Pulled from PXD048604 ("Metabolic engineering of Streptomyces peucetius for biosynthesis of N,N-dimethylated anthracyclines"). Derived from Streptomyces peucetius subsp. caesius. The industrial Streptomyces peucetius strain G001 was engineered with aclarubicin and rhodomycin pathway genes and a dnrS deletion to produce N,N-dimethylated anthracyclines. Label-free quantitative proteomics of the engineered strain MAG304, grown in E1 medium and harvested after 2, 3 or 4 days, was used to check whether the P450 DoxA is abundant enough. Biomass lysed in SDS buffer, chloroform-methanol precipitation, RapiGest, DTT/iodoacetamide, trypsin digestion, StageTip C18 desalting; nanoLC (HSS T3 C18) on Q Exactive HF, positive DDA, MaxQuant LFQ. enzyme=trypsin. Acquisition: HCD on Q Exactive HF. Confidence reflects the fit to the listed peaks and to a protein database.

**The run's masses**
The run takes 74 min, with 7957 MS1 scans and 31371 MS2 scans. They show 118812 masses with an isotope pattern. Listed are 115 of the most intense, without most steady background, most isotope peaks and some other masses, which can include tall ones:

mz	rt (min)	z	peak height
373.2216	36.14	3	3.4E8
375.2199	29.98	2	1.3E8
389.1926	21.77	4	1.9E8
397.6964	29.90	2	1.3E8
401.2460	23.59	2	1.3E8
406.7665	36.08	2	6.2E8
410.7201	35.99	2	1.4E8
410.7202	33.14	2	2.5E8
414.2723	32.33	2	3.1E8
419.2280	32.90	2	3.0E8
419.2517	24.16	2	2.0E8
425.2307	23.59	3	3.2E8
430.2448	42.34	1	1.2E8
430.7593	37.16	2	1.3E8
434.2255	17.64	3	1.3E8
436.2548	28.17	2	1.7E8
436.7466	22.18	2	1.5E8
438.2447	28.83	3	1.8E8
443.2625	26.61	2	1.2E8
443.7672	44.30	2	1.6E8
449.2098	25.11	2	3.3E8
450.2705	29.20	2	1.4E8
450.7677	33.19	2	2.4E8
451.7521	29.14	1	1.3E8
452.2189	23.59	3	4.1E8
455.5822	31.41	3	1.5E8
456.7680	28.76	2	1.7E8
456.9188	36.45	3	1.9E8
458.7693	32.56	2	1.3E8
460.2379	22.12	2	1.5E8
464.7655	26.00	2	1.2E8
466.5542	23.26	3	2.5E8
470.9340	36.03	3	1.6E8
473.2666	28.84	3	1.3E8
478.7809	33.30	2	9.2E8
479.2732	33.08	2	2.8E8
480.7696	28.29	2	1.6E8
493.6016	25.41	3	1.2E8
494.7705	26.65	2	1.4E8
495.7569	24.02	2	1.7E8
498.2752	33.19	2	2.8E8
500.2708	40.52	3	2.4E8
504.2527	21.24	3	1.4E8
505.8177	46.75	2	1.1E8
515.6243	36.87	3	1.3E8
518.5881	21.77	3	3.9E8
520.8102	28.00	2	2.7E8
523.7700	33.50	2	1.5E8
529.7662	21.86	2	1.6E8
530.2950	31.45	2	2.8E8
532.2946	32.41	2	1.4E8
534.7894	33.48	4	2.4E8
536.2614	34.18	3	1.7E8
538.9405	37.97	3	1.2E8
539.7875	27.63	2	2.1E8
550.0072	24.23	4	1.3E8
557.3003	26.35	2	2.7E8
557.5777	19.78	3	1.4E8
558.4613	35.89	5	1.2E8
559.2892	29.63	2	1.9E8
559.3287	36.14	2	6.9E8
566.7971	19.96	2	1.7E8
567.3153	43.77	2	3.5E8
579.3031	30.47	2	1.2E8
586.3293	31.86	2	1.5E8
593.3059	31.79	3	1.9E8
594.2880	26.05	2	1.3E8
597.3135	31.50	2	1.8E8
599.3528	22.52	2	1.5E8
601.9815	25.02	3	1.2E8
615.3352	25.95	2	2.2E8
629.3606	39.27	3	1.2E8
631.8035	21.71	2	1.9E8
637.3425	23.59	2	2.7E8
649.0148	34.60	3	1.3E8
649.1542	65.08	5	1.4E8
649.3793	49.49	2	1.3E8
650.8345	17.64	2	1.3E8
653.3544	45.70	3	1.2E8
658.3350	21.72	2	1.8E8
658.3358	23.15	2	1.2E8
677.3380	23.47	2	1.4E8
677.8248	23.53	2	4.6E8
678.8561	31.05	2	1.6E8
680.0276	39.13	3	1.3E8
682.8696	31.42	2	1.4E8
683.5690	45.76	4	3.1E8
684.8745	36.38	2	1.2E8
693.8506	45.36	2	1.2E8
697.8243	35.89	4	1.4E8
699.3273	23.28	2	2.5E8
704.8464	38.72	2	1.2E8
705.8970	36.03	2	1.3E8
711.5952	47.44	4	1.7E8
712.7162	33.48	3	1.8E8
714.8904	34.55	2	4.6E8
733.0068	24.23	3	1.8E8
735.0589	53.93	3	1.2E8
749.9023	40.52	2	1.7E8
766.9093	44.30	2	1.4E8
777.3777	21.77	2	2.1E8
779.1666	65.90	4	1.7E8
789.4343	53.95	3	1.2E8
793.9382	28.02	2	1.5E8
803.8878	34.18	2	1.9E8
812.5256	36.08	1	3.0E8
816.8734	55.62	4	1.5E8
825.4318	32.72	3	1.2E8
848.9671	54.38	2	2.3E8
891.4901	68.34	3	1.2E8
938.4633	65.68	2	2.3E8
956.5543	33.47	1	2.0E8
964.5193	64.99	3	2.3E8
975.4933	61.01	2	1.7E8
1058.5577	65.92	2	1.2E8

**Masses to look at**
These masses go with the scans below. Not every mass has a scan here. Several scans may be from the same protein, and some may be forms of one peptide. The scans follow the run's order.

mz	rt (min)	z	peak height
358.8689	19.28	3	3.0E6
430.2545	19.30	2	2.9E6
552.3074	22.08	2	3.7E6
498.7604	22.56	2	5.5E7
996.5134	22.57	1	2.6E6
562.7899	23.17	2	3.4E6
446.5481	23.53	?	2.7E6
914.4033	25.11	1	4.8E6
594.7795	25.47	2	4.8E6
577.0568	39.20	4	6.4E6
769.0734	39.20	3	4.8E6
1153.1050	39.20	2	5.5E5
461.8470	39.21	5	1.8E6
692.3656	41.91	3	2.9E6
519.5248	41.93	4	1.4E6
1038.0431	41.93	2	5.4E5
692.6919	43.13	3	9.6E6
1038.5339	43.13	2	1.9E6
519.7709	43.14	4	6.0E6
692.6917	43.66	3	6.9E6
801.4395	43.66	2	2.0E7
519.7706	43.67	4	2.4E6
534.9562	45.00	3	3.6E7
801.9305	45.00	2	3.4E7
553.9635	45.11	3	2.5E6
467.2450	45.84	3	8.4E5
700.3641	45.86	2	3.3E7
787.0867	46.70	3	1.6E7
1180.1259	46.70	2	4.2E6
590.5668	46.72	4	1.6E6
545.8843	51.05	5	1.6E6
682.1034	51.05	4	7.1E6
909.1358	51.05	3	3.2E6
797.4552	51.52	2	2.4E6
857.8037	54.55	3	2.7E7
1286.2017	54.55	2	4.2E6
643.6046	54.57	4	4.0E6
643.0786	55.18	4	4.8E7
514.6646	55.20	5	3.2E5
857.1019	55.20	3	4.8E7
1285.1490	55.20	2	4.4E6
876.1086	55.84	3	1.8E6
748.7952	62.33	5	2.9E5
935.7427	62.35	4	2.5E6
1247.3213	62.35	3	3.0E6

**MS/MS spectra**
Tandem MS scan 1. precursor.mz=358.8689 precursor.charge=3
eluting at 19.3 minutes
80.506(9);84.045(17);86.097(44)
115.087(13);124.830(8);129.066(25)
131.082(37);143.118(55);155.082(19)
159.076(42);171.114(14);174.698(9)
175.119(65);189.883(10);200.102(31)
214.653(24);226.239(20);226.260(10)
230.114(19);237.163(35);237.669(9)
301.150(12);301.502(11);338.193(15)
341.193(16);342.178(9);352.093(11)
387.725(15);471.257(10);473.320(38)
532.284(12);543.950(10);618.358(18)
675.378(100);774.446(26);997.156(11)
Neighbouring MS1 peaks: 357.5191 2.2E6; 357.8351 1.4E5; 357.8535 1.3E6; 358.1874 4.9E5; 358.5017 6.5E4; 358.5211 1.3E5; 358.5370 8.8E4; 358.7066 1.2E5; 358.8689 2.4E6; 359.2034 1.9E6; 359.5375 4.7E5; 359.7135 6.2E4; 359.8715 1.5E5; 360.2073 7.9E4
Explained peaks:
175.119: y1 +R
473.320: y3 +IK(+57.02)
237.163: y3²⁺
675.378: y5 +SD
338.193: y5²⁺
774.446: y6 +V
387.725: y6²⁺
159.076: b2 +TG
230.114: b3 +A
301.150: b4 +A
131.082: a2
129.066: int(GA)
143.118: int(AV-CO)
171.114: int(AV)
200.102: int(GAA)
86.097: immonium L/I
Top candidate: TGAAVSDIK(+57.02)R
How sure: moderate
From: Malate dehydrogenase (mdh, A0ABY6IAB7), if the peptide is right

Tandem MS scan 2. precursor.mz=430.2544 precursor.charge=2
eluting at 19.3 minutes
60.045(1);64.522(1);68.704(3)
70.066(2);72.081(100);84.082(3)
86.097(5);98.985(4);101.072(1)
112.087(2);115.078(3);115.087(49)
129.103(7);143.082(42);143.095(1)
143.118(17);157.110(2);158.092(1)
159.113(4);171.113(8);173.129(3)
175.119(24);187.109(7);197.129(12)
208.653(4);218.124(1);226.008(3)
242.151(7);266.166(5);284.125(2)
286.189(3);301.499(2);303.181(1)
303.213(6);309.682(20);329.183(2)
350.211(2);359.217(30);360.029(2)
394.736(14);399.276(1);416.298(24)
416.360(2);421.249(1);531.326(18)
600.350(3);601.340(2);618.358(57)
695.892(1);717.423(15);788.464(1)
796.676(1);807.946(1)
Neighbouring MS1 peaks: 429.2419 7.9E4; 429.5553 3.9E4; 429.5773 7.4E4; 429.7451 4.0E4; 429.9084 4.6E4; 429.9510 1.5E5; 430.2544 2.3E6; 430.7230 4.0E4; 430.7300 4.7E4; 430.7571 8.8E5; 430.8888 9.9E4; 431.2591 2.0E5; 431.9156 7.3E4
Explained peaks:
175.119: y1 +R
303.213: y2 +K
416.298: y3 +I
531.326: y4 +D
266.166: y4²⁺
618.358: y5 +S
309.682: y5²⁺
717.423: y6 +V
359.217: y6²⁺
788.464: y7 +A
394.736: y7²⁺
143.082: b2 +AA
242.151: b3 +V
329.183: b4 +S
157.110: y1-H2O
158.092: y1-NH3
286.189: y2-NH3
399.276: y3-NH3
600.350: y5-H2O
350.211: y6-H2O²⁺
115.087: a2
421.249: p-H2O²⁺
143.118: int(AV-CO)
159.113: int(VS-CO)
171.113: int(AV)
187.109: int(VS)
60.045: immonium S
72.081: immonium V
84.082: immonium K-NH3
86.097: immonium L/I
112.087: immonium R-NH3
Top candidate: AAVSDIKR
How sure: very high
From: Malate dehydrogenase (mdh, A0ABY6IAB7)

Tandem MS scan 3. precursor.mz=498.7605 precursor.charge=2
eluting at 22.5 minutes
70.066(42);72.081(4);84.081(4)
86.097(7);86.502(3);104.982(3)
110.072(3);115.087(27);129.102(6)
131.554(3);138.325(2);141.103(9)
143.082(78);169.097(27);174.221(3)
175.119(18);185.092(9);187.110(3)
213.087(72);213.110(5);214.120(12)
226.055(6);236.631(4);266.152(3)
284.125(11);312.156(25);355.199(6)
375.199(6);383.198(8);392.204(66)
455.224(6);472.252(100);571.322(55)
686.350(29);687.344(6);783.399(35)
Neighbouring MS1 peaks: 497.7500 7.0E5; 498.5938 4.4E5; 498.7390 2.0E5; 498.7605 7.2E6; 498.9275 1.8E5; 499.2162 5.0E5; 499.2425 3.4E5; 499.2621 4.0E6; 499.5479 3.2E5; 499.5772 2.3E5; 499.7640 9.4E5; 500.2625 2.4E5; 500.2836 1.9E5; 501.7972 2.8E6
Explained peaks:
175.119: y1 +R
375.199: y3 +AE
472.252: y4 +P
571.322: y5 +V
686.350: y6 +D
783.399: y7 +P
392.204: y7²⁺
143.082: b2 +AA
214.120: b3 +A
455.224: y4-NH3
383.198: y7-H2O²⁺
115.087: a2
141.103: int(AP-CO)
169.097: int(AP)
185.092: int(PD-CO)
213.087: int(PD)
284.125: int(APD)
312.156: int(PDV)
70.066: immonium P
72.081: immonium V
Top candidate: AAAPDVPAER
How sure: very high
From: Malate dehydrogenase (mdh, A0ABY6IAB7)

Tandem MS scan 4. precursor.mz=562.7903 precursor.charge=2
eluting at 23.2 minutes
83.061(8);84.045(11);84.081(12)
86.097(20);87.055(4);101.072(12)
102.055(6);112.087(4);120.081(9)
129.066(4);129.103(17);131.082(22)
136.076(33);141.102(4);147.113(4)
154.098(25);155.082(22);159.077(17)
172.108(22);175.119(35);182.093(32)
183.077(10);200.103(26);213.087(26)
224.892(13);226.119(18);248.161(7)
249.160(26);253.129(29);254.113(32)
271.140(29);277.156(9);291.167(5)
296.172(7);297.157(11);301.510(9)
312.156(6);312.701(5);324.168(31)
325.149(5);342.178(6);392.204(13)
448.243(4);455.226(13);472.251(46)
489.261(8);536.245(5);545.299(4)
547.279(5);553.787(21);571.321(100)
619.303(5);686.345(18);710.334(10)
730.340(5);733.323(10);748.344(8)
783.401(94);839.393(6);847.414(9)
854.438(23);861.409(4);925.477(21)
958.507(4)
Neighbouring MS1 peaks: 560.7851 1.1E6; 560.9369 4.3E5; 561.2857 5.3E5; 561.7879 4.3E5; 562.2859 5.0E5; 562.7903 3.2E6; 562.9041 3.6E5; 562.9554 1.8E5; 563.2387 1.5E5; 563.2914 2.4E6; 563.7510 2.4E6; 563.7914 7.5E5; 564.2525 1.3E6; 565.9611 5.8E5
Relative to scan 3, this peptide measures about 128.06 Da heavier. Recurring here: scan 3's y1, y4, y5, y6, y7 and y7²⁺. Moved by the same mass: that scan's b2 to 271.140 (b3 here), b3 to 342.178 (b4 here).
Explained peaks:
175.119: y1 +R
472.251: y4 +PAE
571.321: y5 +V
686.345: y6 +D
783.401: y7 +P
392.204: y7²⁺
854.438: y8 +A
925.477: y9 +A
200.103: b2 +QA
271.140: b3 +A
342.178: b4 +A
455.226: y4-NH3
277.156: y5-H2O²⁺
182.093: b2-H2O
183.077: b2-NH3
253.129: b3-H2O
254.113: b3-NH3
324.168: b4-H2O
325.149: b4-NH3
536.245: b6-H2O
101.072: a1
172.108: a2
553.787: p-H2O²⁺
213.087: int(PD)
312.156: int(PDV)
84.045: immonium E-H2O
102.055: immonium E
112.087: immonium R-NH3
Top candidate: QAAAPDVPAER
How sure: very high
From: Malate dehydrogenase (mdh, A0ABY6IAB7)

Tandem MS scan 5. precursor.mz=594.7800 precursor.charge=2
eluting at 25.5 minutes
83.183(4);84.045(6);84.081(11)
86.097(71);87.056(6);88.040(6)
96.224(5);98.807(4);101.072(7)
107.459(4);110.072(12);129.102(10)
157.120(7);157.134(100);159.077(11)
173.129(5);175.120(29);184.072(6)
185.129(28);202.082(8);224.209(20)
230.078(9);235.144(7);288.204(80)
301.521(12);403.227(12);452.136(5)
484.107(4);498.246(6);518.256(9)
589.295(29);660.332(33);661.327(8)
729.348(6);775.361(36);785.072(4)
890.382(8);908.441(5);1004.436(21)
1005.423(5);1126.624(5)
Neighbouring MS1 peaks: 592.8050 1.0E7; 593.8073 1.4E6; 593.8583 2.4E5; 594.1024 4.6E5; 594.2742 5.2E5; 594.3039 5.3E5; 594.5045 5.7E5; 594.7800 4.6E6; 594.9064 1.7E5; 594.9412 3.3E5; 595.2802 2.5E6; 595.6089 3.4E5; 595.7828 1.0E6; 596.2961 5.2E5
Explained peaks:
175.120: y1 +R
288.204: y2 +I
403.227: y3 +D
518.256: y4 +D
589.295: y5 +A
660.332: y6 +A
775.361: y7 +N(+0.98)
890.382: y8 +D
1004.436: y9 +N
185.129: b2 +AI
157.134: a2
202.082: int(ND-CO)
230.078: int(ND)
86.097: immonium L/I
87.056: immonium N
88.040: immonium D
Top candidate: AINDN(+0.98)AADDIR
How sure: very high
From: Malate dehydrogenase (mdh, A0ABY6IAB7)

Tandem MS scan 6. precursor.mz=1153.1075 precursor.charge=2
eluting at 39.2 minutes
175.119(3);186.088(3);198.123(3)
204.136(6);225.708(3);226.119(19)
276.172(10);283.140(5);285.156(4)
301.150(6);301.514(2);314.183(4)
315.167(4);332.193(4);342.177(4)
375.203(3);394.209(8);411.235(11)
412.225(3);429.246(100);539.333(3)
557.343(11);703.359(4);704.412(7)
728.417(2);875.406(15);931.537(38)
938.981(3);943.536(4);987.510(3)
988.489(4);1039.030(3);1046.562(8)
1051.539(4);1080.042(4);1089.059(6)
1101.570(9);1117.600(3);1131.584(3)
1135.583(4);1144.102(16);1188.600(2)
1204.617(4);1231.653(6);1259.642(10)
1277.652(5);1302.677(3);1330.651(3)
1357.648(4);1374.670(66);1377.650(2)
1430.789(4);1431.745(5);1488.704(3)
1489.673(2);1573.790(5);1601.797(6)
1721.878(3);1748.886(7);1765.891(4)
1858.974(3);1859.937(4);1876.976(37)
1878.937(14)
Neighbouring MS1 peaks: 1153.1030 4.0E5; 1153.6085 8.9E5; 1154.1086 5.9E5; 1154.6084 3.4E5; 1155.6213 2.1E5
Explained peaks:
204.136: y2 +GK
332.193: y3 +Q
429.246: y4 +P
557.343: y5 +K
704.412: y6 +F
931.537: y9 +GGI
1046.562: y10 +N(+0.98)
1117.600: y11 +A
1204.617: y12 +S
1430.789: y14 +LL
703.359: b6
875.406: b8 +GD
988.489: b9 +L
1101.570: b10 +L
1188.600: b11 +S
1259.642: b12 +A
1374.670: b13 +N(+0.98)
1488.704: b15 +GG
1601.797: b16 +I
1748.886: b17 +F
1876.976: b18 +K
938.981: b18²⁺
987.510: b19²⁺ +P
1051.539: b20²⁺ +Q
1080.042: b21²⁺ +G
314.183: y3-H2O
315.167: y3-NH3
411.235: y4-H2O
412.225: y4-NH3
1357.648: b13-NH3
1859.937: b18-NH3
1231.653: a12
1144.102: p-H2O²⁺
186.088: int(QG)
198.123: int(PQ-CO)
226.119: int(PQ)
276.172: int(FK)
283.140: int(PQG)
375.203: int(GGIF)
Top candidate: TKGMERGDLLSAN(+0.98)GGIFKPQGK
How sure: high
From: Malate dehydrogenase (mdh, A0ABY6IAB7)

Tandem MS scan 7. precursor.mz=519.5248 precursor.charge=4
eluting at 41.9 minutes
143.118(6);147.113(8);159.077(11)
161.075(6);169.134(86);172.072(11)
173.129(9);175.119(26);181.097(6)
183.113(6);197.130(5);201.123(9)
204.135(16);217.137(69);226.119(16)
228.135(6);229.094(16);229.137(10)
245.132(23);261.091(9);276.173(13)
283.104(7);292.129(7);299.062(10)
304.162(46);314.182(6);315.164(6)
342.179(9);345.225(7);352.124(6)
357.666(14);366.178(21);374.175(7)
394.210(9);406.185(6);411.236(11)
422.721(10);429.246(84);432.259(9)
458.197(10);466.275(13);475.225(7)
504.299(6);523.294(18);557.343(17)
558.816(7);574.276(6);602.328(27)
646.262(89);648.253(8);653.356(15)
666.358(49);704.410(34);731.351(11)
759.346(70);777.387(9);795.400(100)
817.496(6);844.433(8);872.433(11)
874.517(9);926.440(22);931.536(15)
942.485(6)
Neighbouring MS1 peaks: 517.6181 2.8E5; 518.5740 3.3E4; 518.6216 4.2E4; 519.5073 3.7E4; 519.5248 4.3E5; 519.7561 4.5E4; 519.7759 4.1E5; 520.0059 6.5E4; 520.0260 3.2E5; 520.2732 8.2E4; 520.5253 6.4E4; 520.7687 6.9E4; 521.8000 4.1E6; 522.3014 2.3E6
Against scan 6, the neutral mass is about 230.13 Da lighter. The peaks in common include that scan's y2, y4, y5, y6 and y9.
Explained peaks:
147.113: y1 +K
204.135: y2 +G
429.246: y4 +PQ
557.343: y5 +K
704.410: y6 +F
817.496: y7 +I
874.517: y8 +G
931.536: y9 +G
466.275: y9²⁺
523.294: y10²⁺ +N
558.816: y11²⁺ +A
602.328: y12²⁺ +S
646.262: b6
759.346: b7 +L
872.433: b8 +L
314.182: y3-H2O
315.164: y3-NH3
411.236: y4-H2O
161.075: a2
731.351: a7
844.433: a8
228.135: int(GGI)
229.094: int(NGG)
342.179: int(NGGI)
458.197: int(ERGD)
Top candidate: GMERGDLLSANGGIFKPQGK
How sure: very high
From: Malate dehydrogenase (mdh, A0ABY6IAB7)

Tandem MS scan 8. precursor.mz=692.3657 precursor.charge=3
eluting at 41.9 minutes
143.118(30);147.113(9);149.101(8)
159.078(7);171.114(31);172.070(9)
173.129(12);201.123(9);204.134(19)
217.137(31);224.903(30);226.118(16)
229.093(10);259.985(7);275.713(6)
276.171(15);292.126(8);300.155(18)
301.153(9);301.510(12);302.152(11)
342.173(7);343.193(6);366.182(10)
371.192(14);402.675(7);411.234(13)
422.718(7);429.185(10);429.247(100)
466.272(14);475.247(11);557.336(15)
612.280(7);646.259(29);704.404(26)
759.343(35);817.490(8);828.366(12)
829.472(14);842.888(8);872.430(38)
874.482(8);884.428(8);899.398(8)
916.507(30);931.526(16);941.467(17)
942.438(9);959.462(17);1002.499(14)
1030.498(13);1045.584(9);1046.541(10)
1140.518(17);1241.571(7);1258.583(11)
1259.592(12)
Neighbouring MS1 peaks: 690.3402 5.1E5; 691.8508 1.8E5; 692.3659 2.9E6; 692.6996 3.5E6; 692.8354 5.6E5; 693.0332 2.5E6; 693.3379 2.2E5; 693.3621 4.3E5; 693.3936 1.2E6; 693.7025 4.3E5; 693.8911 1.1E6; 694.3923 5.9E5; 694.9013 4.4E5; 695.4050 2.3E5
The same neutral mass as scan 7, in a different charge state and at about the same time. Recurring here: that scan's y1, y2, y4, y5, y6, y7, y9 and y9²⁺.
Explained peaks:
147.113: y1 +K
204.134: y2 +G
429.247: y4 +PQ
557.336: y5 +K
704.404: y6 +F
817.490: y7 +I
931.526: y9 +GG
466.272: y9²⁺
1045.584: y10 +N
646.259: b6
759.343: b7 +L
872.430: b8 +L
959.462: b9 +S
1030.498: b10 +A
1258.583: b13 +NGG
411.234: y4-H2O
229.093: b4-NH3²⁺
942.438: b9-NH3
1241.571: b13-NH3
1002.499: a10
143.118: int(GI-CO)
159.078: int(SA)
171.114: int(GI)
172.070: int(NG)
173.129: int(LS-CO)
201.123: int(LS)
226.118: int(PQ)
276.171: int(FK)
1259.592: b13+i
Top candidate: GMERGDLLSANGGIFKPQGK
How sure: very high
From: Malate dehydrogenase (mdh, A0ABY6IAB7)

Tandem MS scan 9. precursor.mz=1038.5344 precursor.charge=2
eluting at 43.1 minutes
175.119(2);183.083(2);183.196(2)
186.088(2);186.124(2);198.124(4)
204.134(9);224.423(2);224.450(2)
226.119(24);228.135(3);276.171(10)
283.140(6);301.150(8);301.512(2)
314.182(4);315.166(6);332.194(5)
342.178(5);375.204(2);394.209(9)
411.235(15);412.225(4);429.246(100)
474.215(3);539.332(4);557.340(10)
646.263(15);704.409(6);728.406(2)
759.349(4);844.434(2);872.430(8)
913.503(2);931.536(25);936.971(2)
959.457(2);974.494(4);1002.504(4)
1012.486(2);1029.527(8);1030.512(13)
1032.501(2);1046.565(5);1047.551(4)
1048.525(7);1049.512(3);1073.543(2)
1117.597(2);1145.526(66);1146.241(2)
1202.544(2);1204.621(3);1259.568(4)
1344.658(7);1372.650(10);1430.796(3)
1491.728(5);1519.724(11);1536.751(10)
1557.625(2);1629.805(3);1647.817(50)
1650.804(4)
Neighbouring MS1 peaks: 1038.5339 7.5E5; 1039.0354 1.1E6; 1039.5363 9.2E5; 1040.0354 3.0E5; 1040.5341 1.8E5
Compared with scan 8, the neutral mass is about 0.98 Da heavier. The peaks in common include scan 8's b7, b8, b9, y2, y4, y5, y6 and y9. Shifted by that mass: scan 8's b13 to 1259.568, y10 to 1046.565.
Explained peaks:
204.134: y2 +GK
332.194: y3 +Q
429.246: y4 +P
557.340: y5 +K
704.409: y6 +F
931.536: y9 +GGI
1046.565: y10 +N(+0.98)
1117.597: y11 +A
1204.621: y12 +S
1430.796: y14 +LL
474.215: b4
646.263: b6 +GD
759.349: b7 +L
872.430: b8 +L
959.457: b9 +S
1145.526: b11 +AN(+0.98)
1202.544: b12 +G
1259.568: b13 +G
1372.650: b14 +I
1519.724: b15 +F
1647.817: b16 +K
936.971: b18²⁺ +PQ
186.124: y2-H2O
314.182: y3-H2O
315.166: y3-NH3
411.235: y4-H2O
412.225: y4-NH3
1012.486: b10-H2O
1629.805: b16-H2O
844.434: a8
1344.658: a14
1491.728: a15
1029.527: p-H2O²⁺
186.088: int(QG)
198.124: int(PQ-CO)
226.119: int(PQ)
228.135: int(GGI)
276.171: int(FK)
283.140: int(PQG)
375.204: int(GGIF)
Top candidate: GMERGDLLSAN(+0.98)GGIFKPQGK
How sure: very high
From: Malate dehydrogenase (mdh, A0ABY6IAB7)

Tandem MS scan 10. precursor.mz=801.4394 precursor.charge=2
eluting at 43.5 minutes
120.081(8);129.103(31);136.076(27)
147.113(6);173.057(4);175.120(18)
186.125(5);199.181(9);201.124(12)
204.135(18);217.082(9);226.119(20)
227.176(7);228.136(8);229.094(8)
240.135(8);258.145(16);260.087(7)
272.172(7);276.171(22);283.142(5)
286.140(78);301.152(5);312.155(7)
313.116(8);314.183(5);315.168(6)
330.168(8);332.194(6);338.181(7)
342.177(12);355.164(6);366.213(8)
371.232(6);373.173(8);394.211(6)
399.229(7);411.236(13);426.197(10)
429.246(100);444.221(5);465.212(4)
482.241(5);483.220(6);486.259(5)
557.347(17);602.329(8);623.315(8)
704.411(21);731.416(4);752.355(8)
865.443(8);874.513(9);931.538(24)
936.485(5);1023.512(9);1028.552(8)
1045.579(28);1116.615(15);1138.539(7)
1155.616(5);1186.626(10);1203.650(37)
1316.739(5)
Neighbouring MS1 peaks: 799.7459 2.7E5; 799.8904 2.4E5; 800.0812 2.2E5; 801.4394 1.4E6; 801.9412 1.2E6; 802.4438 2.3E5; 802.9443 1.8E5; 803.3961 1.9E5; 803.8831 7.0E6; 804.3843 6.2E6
Relative to scan 7, the neutral mass is about 473.21 Da lighter. Shared peaks include that scan's y1, y2, y4, y5, y6, y8, y9 and y12²⁺. Moved by the same mass: scan 7's b6 to 173.057 (b2 here), b7 to 286.140 (b3 here), b8 to 399.229 (b4 here).
Explained peaks:
147.113: y1 +K
204.135: y2 +G
332.194: y3 +Q
429.246: y4 +P
557.347: y5 +K
704.411: y6 +F
874.513: y8 +GI
931.538: y9 +G
1045.579: y10 +N
1116.615: y11 +A
1203.650: y12 +S
602.329: y12²⁺
1316.739: y13 +L
173.057: b2 +GD
286.140: b3 +L
399.229: b4 +L
486.259: b5 +S
129.103: y1-H2O
186.125: y2-H2O
314.183: y3-H2O
315.168: y3-NH3
411.236: y4-H2O
1028.552: y10-NH3
1186.626: y12-NH3
1155.616: b12-H2O
258.145: a3
371.232: a4
199.181: int(LL-CO)
201.124: int(LS)
226.119: int(PQ)
227.176: int(LL)
228.136: int(GGI)
229.094: int(NGG)
276.171: int(FK)
283.142: int(PQG)
342.177: int(NGGI)
120.081: immonium F
Top candidate: GDLLSANGGIFKPQGK
How sure: very high
From: Malate dehydrogenase (mdh, A0ABY6IAB7)

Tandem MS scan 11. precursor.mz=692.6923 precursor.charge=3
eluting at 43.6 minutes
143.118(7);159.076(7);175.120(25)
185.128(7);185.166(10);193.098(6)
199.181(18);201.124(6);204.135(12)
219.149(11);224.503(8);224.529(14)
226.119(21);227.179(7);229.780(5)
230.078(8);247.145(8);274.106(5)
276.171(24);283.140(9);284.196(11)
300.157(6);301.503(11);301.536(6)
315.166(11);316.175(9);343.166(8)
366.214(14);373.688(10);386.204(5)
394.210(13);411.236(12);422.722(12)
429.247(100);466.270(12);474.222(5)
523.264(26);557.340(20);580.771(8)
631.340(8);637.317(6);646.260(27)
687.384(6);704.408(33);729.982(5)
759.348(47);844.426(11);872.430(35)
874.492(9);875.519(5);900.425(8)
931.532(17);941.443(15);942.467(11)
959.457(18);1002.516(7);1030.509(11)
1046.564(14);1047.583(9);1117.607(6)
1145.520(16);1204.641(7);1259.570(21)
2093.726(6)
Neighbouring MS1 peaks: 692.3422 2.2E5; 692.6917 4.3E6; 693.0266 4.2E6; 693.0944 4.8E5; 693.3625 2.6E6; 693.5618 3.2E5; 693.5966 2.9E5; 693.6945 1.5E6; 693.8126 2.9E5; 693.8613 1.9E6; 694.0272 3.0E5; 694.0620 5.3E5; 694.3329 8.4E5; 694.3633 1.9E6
Same neutral mass as scan 9, in a different charge state. Recurring here: that scan's y2, y4, y5, y6, y9, y10, y11 and y12.
Explained peaks:
204.135: y2 +GK
429.247: y4 +PQ
557.340: y5 +K
704.408: y6 +F
931.532: y9 +GGI
466.270: y9²⁺
1046.564: y10 +N(+0.98)
1117.607: y11 +A
1204.641: y12 +S
474.222: b4
646.260: b6 +GD
759.348: b7 +L
872.430: b8 +L
959.457: b9 +S
1030.509: b10 +A
1145.520: b11 +N(+0.98)
1259.570: b13 +GG
315.166: y3-NH3
411.236: y4-H2O
687.384: y6-NH3
941.443: b9-H2O
159.076: int(SA)
201.124: int(LS)
226.119: int(PQ)
230.078: int(N(+0.98)GG)
274.106: int(SAN(+0.98))
276.171: int(FK)
283.140: int(PQG)
Top candidate: GMERGDLLSAN(+0.98)GGIFKPQGK
How sure: very high
From: Malate dehydrogenase (mdh, A0ABY6IAB7)

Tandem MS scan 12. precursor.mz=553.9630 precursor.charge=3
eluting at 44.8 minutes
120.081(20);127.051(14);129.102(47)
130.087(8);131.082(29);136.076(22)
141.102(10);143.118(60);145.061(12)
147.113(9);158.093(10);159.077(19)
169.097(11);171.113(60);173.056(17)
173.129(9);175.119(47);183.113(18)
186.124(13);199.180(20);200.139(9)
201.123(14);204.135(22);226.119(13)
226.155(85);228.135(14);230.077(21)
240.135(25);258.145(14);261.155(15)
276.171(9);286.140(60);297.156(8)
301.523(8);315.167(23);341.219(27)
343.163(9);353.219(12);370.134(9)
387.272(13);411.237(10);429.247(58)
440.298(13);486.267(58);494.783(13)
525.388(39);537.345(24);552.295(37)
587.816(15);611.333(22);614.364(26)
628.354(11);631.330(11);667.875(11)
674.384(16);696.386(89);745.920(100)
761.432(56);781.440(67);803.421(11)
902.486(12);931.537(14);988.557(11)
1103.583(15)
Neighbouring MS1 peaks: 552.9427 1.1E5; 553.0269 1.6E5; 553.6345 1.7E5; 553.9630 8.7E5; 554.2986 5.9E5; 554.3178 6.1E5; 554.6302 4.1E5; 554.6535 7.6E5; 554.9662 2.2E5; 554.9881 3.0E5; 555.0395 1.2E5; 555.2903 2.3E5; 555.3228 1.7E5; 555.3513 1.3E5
Explained peaks:
147.113: y1 +K
204.135: y2 +G
429.247: y4 +PQ
1103.583: y10
552.295: y10²⁺
587.816: y11²⁺ +A
631.330: y12²⁺ +S
173.056: b2 +GD
286.140: b3 +L
129.102: y1-H2O
130.087: y1-NH3
186.124: y2-H2O
315.167: y3-NH3
411.237: y4-H2O
145.061: a2
258.145: a3
120.081: immonium F
Top candidate: GDLLSANGGIFK(+58.01)PQGK
How sure: low
From: Malate dehydrogenase (mdh, A0ABY6IAB7), if the peptide is right

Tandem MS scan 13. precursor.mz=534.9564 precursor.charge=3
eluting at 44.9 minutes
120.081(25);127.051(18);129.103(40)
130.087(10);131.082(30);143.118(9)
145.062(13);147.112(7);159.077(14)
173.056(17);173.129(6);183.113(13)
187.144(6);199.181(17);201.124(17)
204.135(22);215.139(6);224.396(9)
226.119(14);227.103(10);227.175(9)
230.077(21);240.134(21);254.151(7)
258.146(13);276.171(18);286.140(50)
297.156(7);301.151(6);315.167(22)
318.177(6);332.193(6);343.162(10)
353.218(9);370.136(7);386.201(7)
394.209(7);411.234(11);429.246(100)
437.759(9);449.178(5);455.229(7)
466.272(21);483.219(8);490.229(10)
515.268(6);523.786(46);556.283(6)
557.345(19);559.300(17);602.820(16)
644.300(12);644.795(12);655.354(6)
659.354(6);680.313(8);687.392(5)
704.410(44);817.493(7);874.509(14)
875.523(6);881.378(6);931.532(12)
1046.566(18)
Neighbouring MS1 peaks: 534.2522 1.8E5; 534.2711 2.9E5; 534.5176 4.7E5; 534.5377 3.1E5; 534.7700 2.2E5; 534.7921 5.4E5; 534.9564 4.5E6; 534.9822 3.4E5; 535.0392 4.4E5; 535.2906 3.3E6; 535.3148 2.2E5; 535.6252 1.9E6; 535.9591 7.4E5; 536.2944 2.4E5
Relative to scan 10, this peptide measures about 0.98 Da heavier. Recurring here: that scan's y1, y2, y3, y4, y5, y6, y8 and y9. Shifted by that mass, divided by the ion's charge: that scan's y10 to 1046.566, y12²⁺ to 602.820.
Explained peaks:
147.112: y1 +K
204.135: y2 +G
332.193: y3 +Q
429.246: y4 +P
557.345: y5 +K
704.410: y6 +F
817.493: y7 +I
874.509: y8 +G
437.759: y8²⁺
931.532: y9 +G
466.272: y9²⁺
1046.566: y10 +N(+0.98)
523.786: y10²⁺
559.300: y11²⁺ +A
602.820: y12²⁺ +S
173.056: b2 +GD
286.140: b3 +L
129.103: y1-H2O
130.087: y1-NH3
315.167: y3-NH3
411.234: y4-H2O
515.268: y10-NH3²⁺
145.062: a2
258.146: a3
131.082: int(SA-CO)
159.077: int(SA)
173.129: int(LS-CO)
183.113: int(LS-H2O)
199.181: int(LL-CO)
201.124: int(LS)
226.119: int(PQ)
227.175: int(LL)
230.077: int(N(+0.98)GG)
276.171: int(FK)
343.162: int(N(+0.98)GGI)
120.081: immonium F
Top candidate: GDLLSAN(+0.98)GGIFKPQGK
How sure: very high
From: Malate dehydrogenase (mdh, A0ABY6IAB7)

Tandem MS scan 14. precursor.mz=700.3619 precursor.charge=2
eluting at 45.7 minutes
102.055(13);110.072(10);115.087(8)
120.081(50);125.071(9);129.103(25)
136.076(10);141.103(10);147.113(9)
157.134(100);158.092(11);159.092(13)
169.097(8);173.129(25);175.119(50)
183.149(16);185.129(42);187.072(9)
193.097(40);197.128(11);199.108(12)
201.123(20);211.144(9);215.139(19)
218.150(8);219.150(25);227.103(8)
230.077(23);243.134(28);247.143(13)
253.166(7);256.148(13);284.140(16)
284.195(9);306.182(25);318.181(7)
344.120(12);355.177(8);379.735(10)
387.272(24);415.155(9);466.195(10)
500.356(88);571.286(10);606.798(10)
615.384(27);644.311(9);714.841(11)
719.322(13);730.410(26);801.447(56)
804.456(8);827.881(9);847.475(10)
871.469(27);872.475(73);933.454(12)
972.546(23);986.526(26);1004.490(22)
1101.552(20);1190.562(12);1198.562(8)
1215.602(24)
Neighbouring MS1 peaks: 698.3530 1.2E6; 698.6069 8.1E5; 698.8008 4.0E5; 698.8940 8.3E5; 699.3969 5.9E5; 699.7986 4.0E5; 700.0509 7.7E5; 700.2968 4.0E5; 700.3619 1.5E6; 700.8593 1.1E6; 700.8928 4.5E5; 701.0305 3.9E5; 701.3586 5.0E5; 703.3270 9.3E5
Against scan 5, this peptide measures about 211.16 Da heavier. Shared peaks include that scan's b2. Shifted by that mass: that scan's y7 to 986.526 (y9 here), y8 to 1101.552 (y10 here), y9 to 1215.602 (y11 here).
Explained peaks:
387.272: y3 +RVL
500.356: y4 +I
615.384: y5 +D
730.410: y6 +D
801.447: y7 +A
986.526: y9 +NA
1101.552: y10 +D
1215.602: y11 +N
185.129: b2 +AI
1198.562: y11-NH3
157.134: a2
344.120: int(NDN)
415.155: int(NDNA)
Top candidate: AINDNAADDIRVL
How sure: very high
From: Malate dehydrogenase (mdh, A0ABY6IAB7)

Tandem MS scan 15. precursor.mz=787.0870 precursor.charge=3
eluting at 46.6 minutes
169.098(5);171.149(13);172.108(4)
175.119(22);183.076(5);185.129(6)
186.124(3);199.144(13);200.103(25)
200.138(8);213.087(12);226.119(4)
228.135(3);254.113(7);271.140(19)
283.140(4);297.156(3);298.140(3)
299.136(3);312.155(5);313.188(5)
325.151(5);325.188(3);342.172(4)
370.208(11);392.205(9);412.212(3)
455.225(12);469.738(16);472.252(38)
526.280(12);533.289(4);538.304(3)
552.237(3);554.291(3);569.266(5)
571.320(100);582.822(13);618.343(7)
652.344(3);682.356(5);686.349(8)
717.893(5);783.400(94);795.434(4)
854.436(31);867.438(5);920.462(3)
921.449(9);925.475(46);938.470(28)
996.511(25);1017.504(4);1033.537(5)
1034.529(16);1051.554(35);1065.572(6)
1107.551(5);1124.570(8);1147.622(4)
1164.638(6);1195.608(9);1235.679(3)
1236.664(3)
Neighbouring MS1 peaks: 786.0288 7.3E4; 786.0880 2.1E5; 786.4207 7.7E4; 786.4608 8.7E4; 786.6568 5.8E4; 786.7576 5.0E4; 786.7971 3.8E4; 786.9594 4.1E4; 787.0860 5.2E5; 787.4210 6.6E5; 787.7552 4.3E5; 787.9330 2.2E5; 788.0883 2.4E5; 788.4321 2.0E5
Compared with scan 4, this peptide measures about 1234.67 Da heavier. The peaks in common include scan 4's y1, y4, y5, y6, y7, y7²⁺, y8 and y9.
Explained peaks:
175.119: y1 +R
472.252: y4 +PAE
571.320: y5 +V
686.349: y6 +D
783.400: y7 +P
392.205: y7²⁺
854.436: y8 +A
925.475: y9 +A
996.511: y10 +A
1124.570: y11 +Q
1195.608: y12 +A
199.144: b2 +VV
370.208: b4 +GN
538.304: b6 +PA
652.344: b7 +N
867.438: b9 +TN
938.470: b10 +A
1051.554: b11 +L
1164.638: b12 +I
1235.679: b13 +A
455.225: y4-NH3
554.291: y5-NH3
1107.551: y11-NH3
920.462: b10-H2O
921.449: b10-NH3
1033.537: b11-H2O
1034.529: b11-NH3
1147.622: b12-NH3
171.149: a2
169.098: int(PA)
172.108: int(AQ-CO)
185.129: int(AL)
200.103: int(AQ)
213.087: int(PD)
271.140: int(VGN)
283.140: int(NPA)
298.140: int(PAE)
312.155: int(PDV)
313.188: int(IAQ)
569.266: int(PANTNA)
Top candidate: VVGNPANTNALIAQAAAPDVPAER
How sure: very high
From: Malate dehydrogenase (mdh, A0ABY6IAB7)

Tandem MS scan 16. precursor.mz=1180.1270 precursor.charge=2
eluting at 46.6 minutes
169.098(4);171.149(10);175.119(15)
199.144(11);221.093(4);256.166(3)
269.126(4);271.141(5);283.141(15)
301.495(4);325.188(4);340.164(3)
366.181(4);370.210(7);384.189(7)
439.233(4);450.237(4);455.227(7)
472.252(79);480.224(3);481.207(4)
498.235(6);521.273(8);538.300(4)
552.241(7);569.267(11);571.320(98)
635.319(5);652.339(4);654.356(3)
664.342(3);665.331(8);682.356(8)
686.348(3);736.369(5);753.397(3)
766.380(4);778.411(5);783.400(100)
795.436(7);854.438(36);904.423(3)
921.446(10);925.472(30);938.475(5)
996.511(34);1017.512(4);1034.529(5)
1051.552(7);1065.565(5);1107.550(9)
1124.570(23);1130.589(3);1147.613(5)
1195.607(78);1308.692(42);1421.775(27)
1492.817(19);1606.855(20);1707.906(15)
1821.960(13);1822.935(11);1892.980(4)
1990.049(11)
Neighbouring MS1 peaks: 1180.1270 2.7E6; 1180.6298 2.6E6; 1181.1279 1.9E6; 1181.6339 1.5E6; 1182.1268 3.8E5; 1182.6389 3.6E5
Same neutral mass as scan 15, in a different charge state and at about the same time. Shared peaks include scan 15's y5, y6, y7, y8, y9, y10, y11 and y12.
Explained peaks:
175.119: y1 +R
472.252: y4 +PAE
571.320: y5 +V
686.348: y6 +D
783.400: y7 +P
854.438: y8 +A
925.472: y9 +A
996.511: y10 +A
1124.570: y11 +Q
1195.607: y12 +A
1308.692: y13 +I
1421.775: y14 +L
1492.817: y15 +A
1606.855: y16 +N
1707.906: y17 +T
1821.960: y18 +N
1892.980: y19 +A
1990.049: y20 +P
1130.589: y23²⁺ +VGN
199.144: b2 +VV
256.166: b3 +G
370.210: b4 +N
538.300: b6 +PA
652.339: b7 +N
753.397: b8 +T
938.475: b10 +NA
1051.552: b11 +L
455.227: y4-NH3
766.380: y7-NH3
1107.550: y11-NH3
450.237: b5-NH3
521.273: b6-NH3
635.319: b7-NH3
736.369: b8-NH3
921.446: b10-NH3
1034.529: b11-NH3
1147.613: b12-NH3
171.149: a2
169.098: int(PA)
269.126: int(GNP)
271.141: int(VGN)
283.141: int(NPA)
340.164: int(GNPA)
384.189: int(PANT)
498.235: int(PANTN)
569.267: int(PANTNA)
Top candidate: VVGNPANTNALIAQAAAPDVPAER
How sure: very high
From: Malate dehydrogenase (mdh, A0ABY6IAB7)

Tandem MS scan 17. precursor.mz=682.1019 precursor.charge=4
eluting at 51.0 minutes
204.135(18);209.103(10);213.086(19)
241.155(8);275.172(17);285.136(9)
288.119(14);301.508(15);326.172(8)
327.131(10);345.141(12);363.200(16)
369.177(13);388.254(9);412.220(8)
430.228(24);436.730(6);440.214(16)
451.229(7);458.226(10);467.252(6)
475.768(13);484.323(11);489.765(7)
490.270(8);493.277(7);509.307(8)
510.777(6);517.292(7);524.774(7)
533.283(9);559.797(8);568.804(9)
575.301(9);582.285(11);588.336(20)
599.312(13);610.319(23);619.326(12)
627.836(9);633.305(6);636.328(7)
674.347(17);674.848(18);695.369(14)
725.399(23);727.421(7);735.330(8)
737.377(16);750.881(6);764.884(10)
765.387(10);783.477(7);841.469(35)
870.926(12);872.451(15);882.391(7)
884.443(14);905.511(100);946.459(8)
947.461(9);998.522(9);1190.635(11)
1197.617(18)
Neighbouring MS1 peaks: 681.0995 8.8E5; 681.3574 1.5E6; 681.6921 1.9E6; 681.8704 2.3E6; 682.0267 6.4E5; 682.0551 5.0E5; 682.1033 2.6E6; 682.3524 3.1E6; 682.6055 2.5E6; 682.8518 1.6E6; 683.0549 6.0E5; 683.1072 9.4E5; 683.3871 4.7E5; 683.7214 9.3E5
Explained peaks:
204.135: y2 +GK
275.172: y3 +A
388.254: y4 +I
517.292: y5 +E
588.336: y6 +A
725.399: y7 +H
363.200: y7²⁺
872.451: y8 +F
436.730: y8²⁺
493.277: y9²⁺ +I
1197.617: y11 +PD
599.312: y11²⁺
484.323: b4
727.421: b6 +WG
841.469: b7 +N
489.765: b8²⁺ +H
533.283: b9²⁺ +S
568.804: b10²⁺ +A
619.326: b11²⁺ +T
764.884: b13²⁺ +QY
870.926: b15²⁺ +PD
524.774: b9-NH3²⁺
559.797: b10-H2O²⁺
610.319: b11-H2O²⁺
674.347: b12-H2O²⁺
674.848: b12-NH3²⁺
209.103: int(HA)
213.086: int(PD)
285.136: int(FH)
326.172: int(PDI)
451.229: int(HAEI)
490.270: b8²⁺+i
765.387: b13²⁺+i
Top candidate: RLTIWGNHSATQYPDIFHAEIAGK
How sure: very high
From: Malate dehydrogenase (mdh, A0ABY6IAB7)

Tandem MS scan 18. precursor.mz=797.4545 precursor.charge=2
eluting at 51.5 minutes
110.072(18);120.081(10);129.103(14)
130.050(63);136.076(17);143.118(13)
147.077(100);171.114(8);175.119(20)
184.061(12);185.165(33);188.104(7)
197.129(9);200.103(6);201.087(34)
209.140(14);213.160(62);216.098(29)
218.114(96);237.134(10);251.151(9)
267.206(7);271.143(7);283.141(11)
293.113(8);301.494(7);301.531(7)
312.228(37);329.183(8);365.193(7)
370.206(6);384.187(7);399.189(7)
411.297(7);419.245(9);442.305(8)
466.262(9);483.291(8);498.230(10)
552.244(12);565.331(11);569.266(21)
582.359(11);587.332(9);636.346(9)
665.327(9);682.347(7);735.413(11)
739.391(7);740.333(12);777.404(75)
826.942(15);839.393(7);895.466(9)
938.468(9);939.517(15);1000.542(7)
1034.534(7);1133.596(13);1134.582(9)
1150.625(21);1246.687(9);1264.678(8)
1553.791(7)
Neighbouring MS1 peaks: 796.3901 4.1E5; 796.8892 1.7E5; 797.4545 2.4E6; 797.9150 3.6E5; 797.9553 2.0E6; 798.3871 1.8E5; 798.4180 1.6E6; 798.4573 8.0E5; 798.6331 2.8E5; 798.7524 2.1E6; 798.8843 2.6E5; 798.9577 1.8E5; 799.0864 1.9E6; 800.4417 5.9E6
Explained peaks:
147.077: y1 +Q
218.114: y2 +A
213.160: b2 +VL
312.228: b3 +V
411.297: b4 +V
582.359: b6 +GN
1150.625: b12
130.050: y1-NH3
200.103: y2-H2O
201.087: y2-NH3
1264.678: y13-H2O
565.331: b6-NH3
1133.596: b12-NH3
1246.687: b13-NH3
185.165: a2
188.104: int(NT-CO)
216.098: int(NT)
271.143: int(VGN)
283.141: int(NPA)
370.206: int(VVGN)
384.187: int(PANT)
498.230: int(PANTN)
569.266: int(PANTNA)
Top candidate: VLVVGNPANTNALIAQ
How sure: high
From: Malate dehydrogenase (mdh, A0ABY6IAB7)

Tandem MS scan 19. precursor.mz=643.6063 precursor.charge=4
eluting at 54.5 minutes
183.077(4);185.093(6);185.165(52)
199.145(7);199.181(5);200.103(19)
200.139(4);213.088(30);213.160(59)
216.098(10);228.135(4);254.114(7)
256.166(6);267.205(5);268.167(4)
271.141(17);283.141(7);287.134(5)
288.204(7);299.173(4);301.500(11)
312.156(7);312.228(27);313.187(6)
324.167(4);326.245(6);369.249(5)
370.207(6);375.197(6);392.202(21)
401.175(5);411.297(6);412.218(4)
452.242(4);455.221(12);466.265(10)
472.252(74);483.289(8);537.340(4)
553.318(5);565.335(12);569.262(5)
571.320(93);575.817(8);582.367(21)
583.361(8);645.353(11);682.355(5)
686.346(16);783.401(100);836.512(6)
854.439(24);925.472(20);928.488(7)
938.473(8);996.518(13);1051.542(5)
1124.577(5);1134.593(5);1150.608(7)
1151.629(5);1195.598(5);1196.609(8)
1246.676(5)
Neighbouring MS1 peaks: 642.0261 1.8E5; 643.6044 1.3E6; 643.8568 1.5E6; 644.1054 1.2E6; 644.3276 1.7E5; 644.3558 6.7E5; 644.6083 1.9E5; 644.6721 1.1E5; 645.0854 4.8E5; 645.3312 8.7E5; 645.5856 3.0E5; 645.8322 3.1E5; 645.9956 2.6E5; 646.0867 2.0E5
Relative to scan 16, the neutral mass is about 212.16 Da heavier. The peaks in common include that scan's y5, y6, y7, y8, y9, y10, y11 and y12. Moved by the same mass: that scan's b2 to 411.297 (b4 here), b4 to 582.367 (b6 here), b10 to 1150.608 (b12 here).
Explained peaks:
375.197: y3 +AER
472.252: y4 +P
571.320: y5 +V
686.346: y6 +D
783.401: y7 +P
392.202: y7²⁺
854.439: y8 +A
925.472: y9 +A
996.518: y10 +A
1124.577: y11 +Q
1195.598: y12 +A
213.160: b2 +VL
312.228: b3 +V
411.297: b4 +V
582.367: b6 +GN
1150.608: b12
287.134: y2-NH3
455.221: y4-NH3
553.318: y5-H2O
938.473: y19-NH3²⁺
565.335: b6-NH3
1246.676: b13-NH3
185.165: a2
185.093: int(PD-CO)
199.145: int(VV)
200.103: int(AQ)
213.088: int(PD)
216.098: int(NT)
256.166: int(VVG)
268.167: int(VPA)
271.141: int(VGN)
283.141: int(NPA)
299.173: int(NAL)
312.156: int(PDV)
313.187: int(IAQ)
369.249: int(LVVG)
370.207: int(VVGN)
401.175: int(ANTN)
Top candidate: VLVVGNPANTNALIAQAAAPDVPAER
How sure: very high
From: Malate dehydrogenase (mdh, A0ABY6IAB7)

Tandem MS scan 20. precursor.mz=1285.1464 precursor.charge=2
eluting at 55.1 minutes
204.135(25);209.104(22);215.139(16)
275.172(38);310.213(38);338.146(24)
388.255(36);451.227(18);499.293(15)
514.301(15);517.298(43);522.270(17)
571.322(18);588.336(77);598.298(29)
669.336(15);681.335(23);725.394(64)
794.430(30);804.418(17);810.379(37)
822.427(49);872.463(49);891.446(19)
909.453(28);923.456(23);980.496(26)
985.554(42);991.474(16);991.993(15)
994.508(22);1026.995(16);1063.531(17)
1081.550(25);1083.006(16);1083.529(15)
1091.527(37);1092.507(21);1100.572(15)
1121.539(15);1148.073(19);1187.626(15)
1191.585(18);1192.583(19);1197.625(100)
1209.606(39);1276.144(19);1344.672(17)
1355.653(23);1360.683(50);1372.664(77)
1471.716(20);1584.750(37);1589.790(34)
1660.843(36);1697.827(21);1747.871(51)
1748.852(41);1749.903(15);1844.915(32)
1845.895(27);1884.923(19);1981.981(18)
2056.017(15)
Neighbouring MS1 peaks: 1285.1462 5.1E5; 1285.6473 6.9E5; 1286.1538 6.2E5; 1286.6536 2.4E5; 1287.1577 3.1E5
Against scan 17, the neutral mass is about 156.10 Da lighter. Shared peaks include that scan's y2, y3, y4, y5, y6, y7, y8 and y11. Moved by the same mass: scan 17's b6 to 571.322 (b5 here).
Explained peaks:
204.135: y2 +GK
275.172: y3 +A
388.255: y4 +I
517.298: y5 +E
588.336: y6 +A
725.394: y7 +H
872.463: y8 +F
985.554: y9 +I
1100.572: y10 +D
1197.625: y11 +P
1360.683: y12 +Y
1589.790: y14 +TQ
1660.843: y15 +A
1747.871: y16 +S
1884.923: y17 +H
2056.017: y19 +GN
1121.539: y20²⁺ +W
215.139: b2 +LT
514.301: b4 +IW
571.322: b5 +G
822.427: b7 +NH
909.453: b8 +S
980.496: b9 +A
1081.550: b10 +T
1209.606: b11 +Q
1372.664: b12 +Y
1584.750: b14 +PD
1697.827: b15 +I
1844.915: b16 +F
1981.981: b17 +H
991.474: b17²⁺
1026.995: b18²⁺ +A
1091.527: b19²⁺ +E
1148.073: b20²⁺ +I
499.293: y5-H2O
1083.529: y10-NH3
1471.716: y13-NH3
310.213: b3-H2O
804.418: b7-H2O
891.446: b8-H2O
1063.531: b10-H2O
1191.585: b11-H2O
1192.583: b11-NH3
1355.653: b12-NH3
1083.006: b19-NH3²⁺
794.430: a7
1344.672: a12
1276.144: p-H2O²⁺
209.104: int(HA)
338.146: int(HAE)
451.227: int(HAEI)
681.335: int(PDIFHA)
Top candidate: LTIWGNHSATQYPDIFHAEIAGK
How sure: very high
From: Malate dehydrogenase (mdh, A0ABY6IAB7)

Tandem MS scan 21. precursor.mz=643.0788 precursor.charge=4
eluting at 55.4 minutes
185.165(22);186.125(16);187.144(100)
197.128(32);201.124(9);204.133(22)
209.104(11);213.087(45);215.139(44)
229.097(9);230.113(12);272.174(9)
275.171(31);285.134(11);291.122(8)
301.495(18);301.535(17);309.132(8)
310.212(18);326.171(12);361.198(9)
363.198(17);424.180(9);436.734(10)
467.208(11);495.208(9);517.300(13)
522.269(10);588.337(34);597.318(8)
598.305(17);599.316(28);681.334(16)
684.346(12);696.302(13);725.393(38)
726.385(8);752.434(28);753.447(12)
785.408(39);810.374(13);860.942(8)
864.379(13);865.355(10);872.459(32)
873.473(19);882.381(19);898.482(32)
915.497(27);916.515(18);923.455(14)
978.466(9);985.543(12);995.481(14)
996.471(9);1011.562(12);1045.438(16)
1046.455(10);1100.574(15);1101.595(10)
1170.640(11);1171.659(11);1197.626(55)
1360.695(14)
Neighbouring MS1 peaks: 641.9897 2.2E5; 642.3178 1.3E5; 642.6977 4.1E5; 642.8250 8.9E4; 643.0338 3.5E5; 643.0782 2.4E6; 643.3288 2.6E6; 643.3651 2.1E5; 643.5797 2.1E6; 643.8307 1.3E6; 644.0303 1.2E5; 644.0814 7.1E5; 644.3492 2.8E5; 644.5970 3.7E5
Same neutral mass as scan 20, at another charge and at about the same time. Shared peaks include scan 20's y5, y6, y7, y8, y9, y10, y11 and y12.
Explained peaks:
204.133: y2 +GK
275.171: y3 +A
517.300: y5 +EI
588.337: y6 +A
725.393: y7 +H
363.198: y7²⁺
872.459: y8 +F
436.734: y8²⁺
985.543: y9 +I
1100.574: y10 +D
1197.626: y11 +P
599.316: y11²⁺
1360.695: y12 +Y
215.139: b2 +LT
186.125: y2-H2O
197.128: b2-H2O
310.212: b3-H2O
187.144: a2
209.104: int(HA)
213.087: int(PD)
230.113: int(TQ)
285.134: int(FH)
309.132: int(GNH)
326.171: int(PDI)
495.208: int(WGNH)
681.334: int(PDIFHA)
Top candidate: LTIWGNHSATQYPDIFHAEIAGK
How sure: very high
From: Malate dehydrogenase (mdh, A0ABY6IAB7)

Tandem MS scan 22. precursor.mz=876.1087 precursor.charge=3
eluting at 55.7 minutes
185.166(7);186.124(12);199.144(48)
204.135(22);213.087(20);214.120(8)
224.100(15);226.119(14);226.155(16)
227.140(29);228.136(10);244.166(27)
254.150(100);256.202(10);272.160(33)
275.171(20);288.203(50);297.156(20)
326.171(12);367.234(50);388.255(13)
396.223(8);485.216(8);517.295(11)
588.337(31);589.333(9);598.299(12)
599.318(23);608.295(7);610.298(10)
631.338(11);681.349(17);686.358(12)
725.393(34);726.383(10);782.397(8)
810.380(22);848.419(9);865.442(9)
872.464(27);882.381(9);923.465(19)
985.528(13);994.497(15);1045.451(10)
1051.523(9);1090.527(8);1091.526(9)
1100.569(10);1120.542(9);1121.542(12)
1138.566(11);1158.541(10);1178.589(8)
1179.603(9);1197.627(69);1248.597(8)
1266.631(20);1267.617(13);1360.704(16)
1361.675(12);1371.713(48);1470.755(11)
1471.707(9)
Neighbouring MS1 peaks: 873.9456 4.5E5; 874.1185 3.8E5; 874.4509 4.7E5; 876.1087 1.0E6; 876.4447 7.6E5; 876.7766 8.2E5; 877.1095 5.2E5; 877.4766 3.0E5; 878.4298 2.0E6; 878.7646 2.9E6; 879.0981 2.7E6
Compared with scan 21, the neutral mass is about 57.02 Da heavier. Shared peaks include scan 21's y5, y6, y7, y8, y10, y11, y11²⁺ and y12. Shifted by that mass: that scan's b2 to 272.160.
Explained peaks:
204.135: y2 +GK
275.171: y3 +A
388.255: y4 +I
517.295: y5 +E
588.337: y6 +A
725.393: y7 +H
872.464: y8 +F
1100.569: y10 +DI
1197.627: y11 +P
599.318: y11²⁺
1360.704: y12 +Y
1121.542: y20²⁺
272.160: b2 +(+57.02)-LT
1138.566: b10
1266.631: b11 +Q
186.124: y2-H2O
1179.603: y11-H2O
1470.755: y13-H2O
1471.707: y13-NH3
865.442: y16-H2O²⁺
254.150: b2-H2O
367.234: b3-H2O
1120.542: b10-H2O
1248.597: b11-H2O
244.166: a2
213.087: int(PD)
326.171: int(PDI)
485.216: int(FHAE)
610.298: int(PDIFH)
Top candidate: (+57.02)-LTIWGNHSATQYPDIFHAEIAGK
How sure: moderate
From: Malate dehydrogenase (mdh, A0ABY6IAB7), if the peptide is right

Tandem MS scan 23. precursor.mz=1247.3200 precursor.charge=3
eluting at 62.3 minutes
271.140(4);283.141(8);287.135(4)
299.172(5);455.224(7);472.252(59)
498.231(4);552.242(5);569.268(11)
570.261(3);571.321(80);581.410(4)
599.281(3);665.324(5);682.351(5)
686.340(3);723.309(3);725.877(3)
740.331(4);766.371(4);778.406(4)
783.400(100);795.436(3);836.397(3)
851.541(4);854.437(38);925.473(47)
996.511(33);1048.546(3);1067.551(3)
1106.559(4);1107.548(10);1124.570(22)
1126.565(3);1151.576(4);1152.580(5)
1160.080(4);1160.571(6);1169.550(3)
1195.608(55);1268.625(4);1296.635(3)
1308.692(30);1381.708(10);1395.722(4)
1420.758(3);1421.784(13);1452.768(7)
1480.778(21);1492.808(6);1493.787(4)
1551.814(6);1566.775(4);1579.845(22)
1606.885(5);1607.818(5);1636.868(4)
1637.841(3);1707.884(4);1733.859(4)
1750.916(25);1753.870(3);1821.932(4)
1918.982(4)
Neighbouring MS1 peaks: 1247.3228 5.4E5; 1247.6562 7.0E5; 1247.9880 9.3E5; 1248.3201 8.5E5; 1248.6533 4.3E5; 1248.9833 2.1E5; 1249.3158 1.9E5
Relative to scan 19, this peptide measures about 1168.54 Da heavier. Shared peaks include that scan's y4, y5, y7, y8, y9, y10, y11 and y12. Moved by the same mass: scan 19's b2 to 1381.708 (b13 here), b3 to 1480.778 (b14 here), b4 to 1579.845 (b15 here), b6 to 1750.916 (b17 here).
Explained peaks:
472.252: y4
571.321: y5 +V
783.400: y7 +PD
854.437: y8 +A
925.473: y9 +A
996.511: y10 +A
1124.570: y11 +Q
1195.608: y12 +A
1308.692: y13 +I
1421.784: y14 +L
1492.808: y15 +A
1821.932: y18 +NTN
299.172: b3 +AIN
599.281: b6 +DNA
1169.550: b11
1268.625: b12 +V
1381.708: b13 +L
1480.778: b14 +V
1579.845: b15 +V
1636.868: b16 +G
1750.916: b17 +N
1918.982: b19 +PA
1067.551: b21²⁺ +NT
1160.080: b23²⁺ +NA
287.135: y2-NH3
455.224: y4-NH3
766.371: y7-NH3
1106.559: y11-H2O
1107.548: y11-NH3
682.351: b13-H2O²⁺
1151.576: b23-NH3²⁺
271.140: int(VGN)
283.141: int(NPA)
498.231: int(PANTN)
569.268: int(PANTNA)
Top candidate: AINDNAADDIRVLVVGNPANTNALIAQAAAPDVPAER
How sure: very high
From: Malate dehydrogenase (mdh, A0ABY6IAB7)

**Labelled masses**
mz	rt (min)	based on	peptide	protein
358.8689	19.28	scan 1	TGAAVSDIK(+57.02)R (uncertain)	mdh, if the peptide is right
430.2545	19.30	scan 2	AAVSDIKR	mdh
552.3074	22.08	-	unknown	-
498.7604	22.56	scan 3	AAAPDVPAER	mdh
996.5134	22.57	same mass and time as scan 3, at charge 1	AAAPDVPAER	mdh
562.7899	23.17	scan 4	QAAAPDVPAER	mdh
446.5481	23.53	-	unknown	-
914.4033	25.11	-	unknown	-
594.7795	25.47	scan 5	AINDN(+0.98)AADDIR	mdh
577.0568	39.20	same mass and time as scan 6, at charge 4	TKGMERGDLLSAN(+0.98)GGIFKPQGK	mdh
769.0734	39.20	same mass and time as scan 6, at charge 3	TKGMERGDLLSAN(+0.98)GGIFKPQGK	mdh
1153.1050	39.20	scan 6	TKGMERGDLLSAN(+0.98)GGIFKPQGK	mdh
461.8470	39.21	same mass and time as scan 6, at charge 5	TKGMERGDLLSAN(+0.98)GGIFKPQGK	mdh
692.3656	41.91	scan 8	GMERGDLLSANGGIFKPQGK	mdh
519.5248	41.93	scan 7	GMERGDLLSANGGIFKPQGK	mdh
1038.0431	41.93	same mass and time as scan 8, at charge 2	GMERGDLLSANGGIFKPQGK	mdh
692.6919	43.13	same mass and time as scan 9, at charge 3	GMERGDLLSAN(+0.98)GGIFKPQGK	mdh
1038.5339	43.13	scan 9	GMERGDLLSAN(+0.98)GGIFKPQGK	mdh
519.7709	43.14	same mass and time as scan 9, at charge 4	GMERGDLLSAN(+0.98)GGIFKPQGK	mdh
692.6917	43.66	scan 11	GMERGDLLSAN(+0.98)GGIFKPQGK	mdh
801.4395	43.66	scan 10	GDLLSANGGIFKPQGK	mdh
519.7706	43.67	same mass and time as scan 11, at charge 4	GMERGDLLSAN(+0.98)GGIFKPQGK	mdh
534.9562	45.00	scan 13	GDLLSAN(+0.98)GGIFKPQGK	mdh
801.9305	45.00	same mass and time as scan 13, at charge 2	GDLLSAN(+0.98)GGIFKPQGK	mdh
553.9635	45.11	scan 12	GDLLSANGGIFK(+58.01)PQGK (only a guess)	mdh, if the peptide is right
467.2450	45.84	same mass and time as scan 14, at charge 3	AINDNAADDIRVL	mdh
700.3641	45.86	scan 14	AINDNAADDIRVL	mdh
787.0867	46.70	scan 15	VVGNPANTNALIAQAAAPDVPAER	mdh
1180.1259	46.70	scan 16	VVGNPANTNALIAQAAAPDVPAER	mdh
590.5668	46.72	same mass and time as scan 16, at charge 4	VVGNPANTNALIAQAAAPDVPAER	mdh
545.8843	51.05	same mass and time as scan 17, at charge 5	RLTIWGNHSATQYPDIFHAEIAGK	mdh
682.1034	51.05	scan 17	RLTIWGNHSATQYPDIFHAEIAGK	mdh
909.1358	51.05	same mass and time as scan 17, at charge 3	RLTIWGNHSATQYPDIFHAEIAGK	mdh
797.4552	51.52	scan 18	VLVVGNPANTNALIAQ	mdh
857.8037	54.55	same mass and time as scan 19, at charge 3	VLVVGNPANTNALIAQAAAPDVPAER	mdh
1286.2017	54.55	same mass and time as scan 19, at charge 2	VLVVGNPANTNALIAQAAAPDVPAER	mdh
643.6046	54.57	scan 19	VLVVGNPANTNALIAQAAAPDVPAER	mdh
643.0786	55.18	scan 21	LTIWGNHSATQYPDIFHAEIAGK	mdh
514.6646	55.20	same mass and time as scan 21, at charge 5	LTIWGNHSATQYPDIFHAEIAGK	mdh
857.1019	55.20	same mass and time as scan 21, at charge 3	LTIWGNHSATQYPDIFHAEIAGK	mdh
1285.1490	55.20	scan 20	LTIWGNHSATQYPDIFHAEIAGK	mdh
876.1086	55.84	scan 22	(+57.02)-LTIWGNHSATQYPDIFHAEIAGK (uncertain)	mdh, if the peptide is right
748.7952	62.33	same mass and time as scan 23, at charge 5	AINDNAADDIRVLVVGNPANTNALIAQAAAPDVPAER	mdh
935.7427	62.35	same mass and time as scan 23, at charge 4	AINDNAADDIRVLVVGNPANTNALIAQAAAPDVPAER	mdh
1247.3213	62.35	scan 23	AINDNAADDIRVLVVGNPANTNALIAQAAAPDVPAER	mdh

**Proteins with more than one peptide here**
- Scans 2, 3, 4, 5, 6, 7, 8, 9, 10, 11, 13, 14, 15, 16, 17, 18, 19, 20, 21 and 23: 14 peptides of Malate dehydrogenase (mdh, A0ABY6IAB7). These scans cover residues 94-152 and 174-204 of its 329 residues. Scans 1, 12 and 22 may belong here too.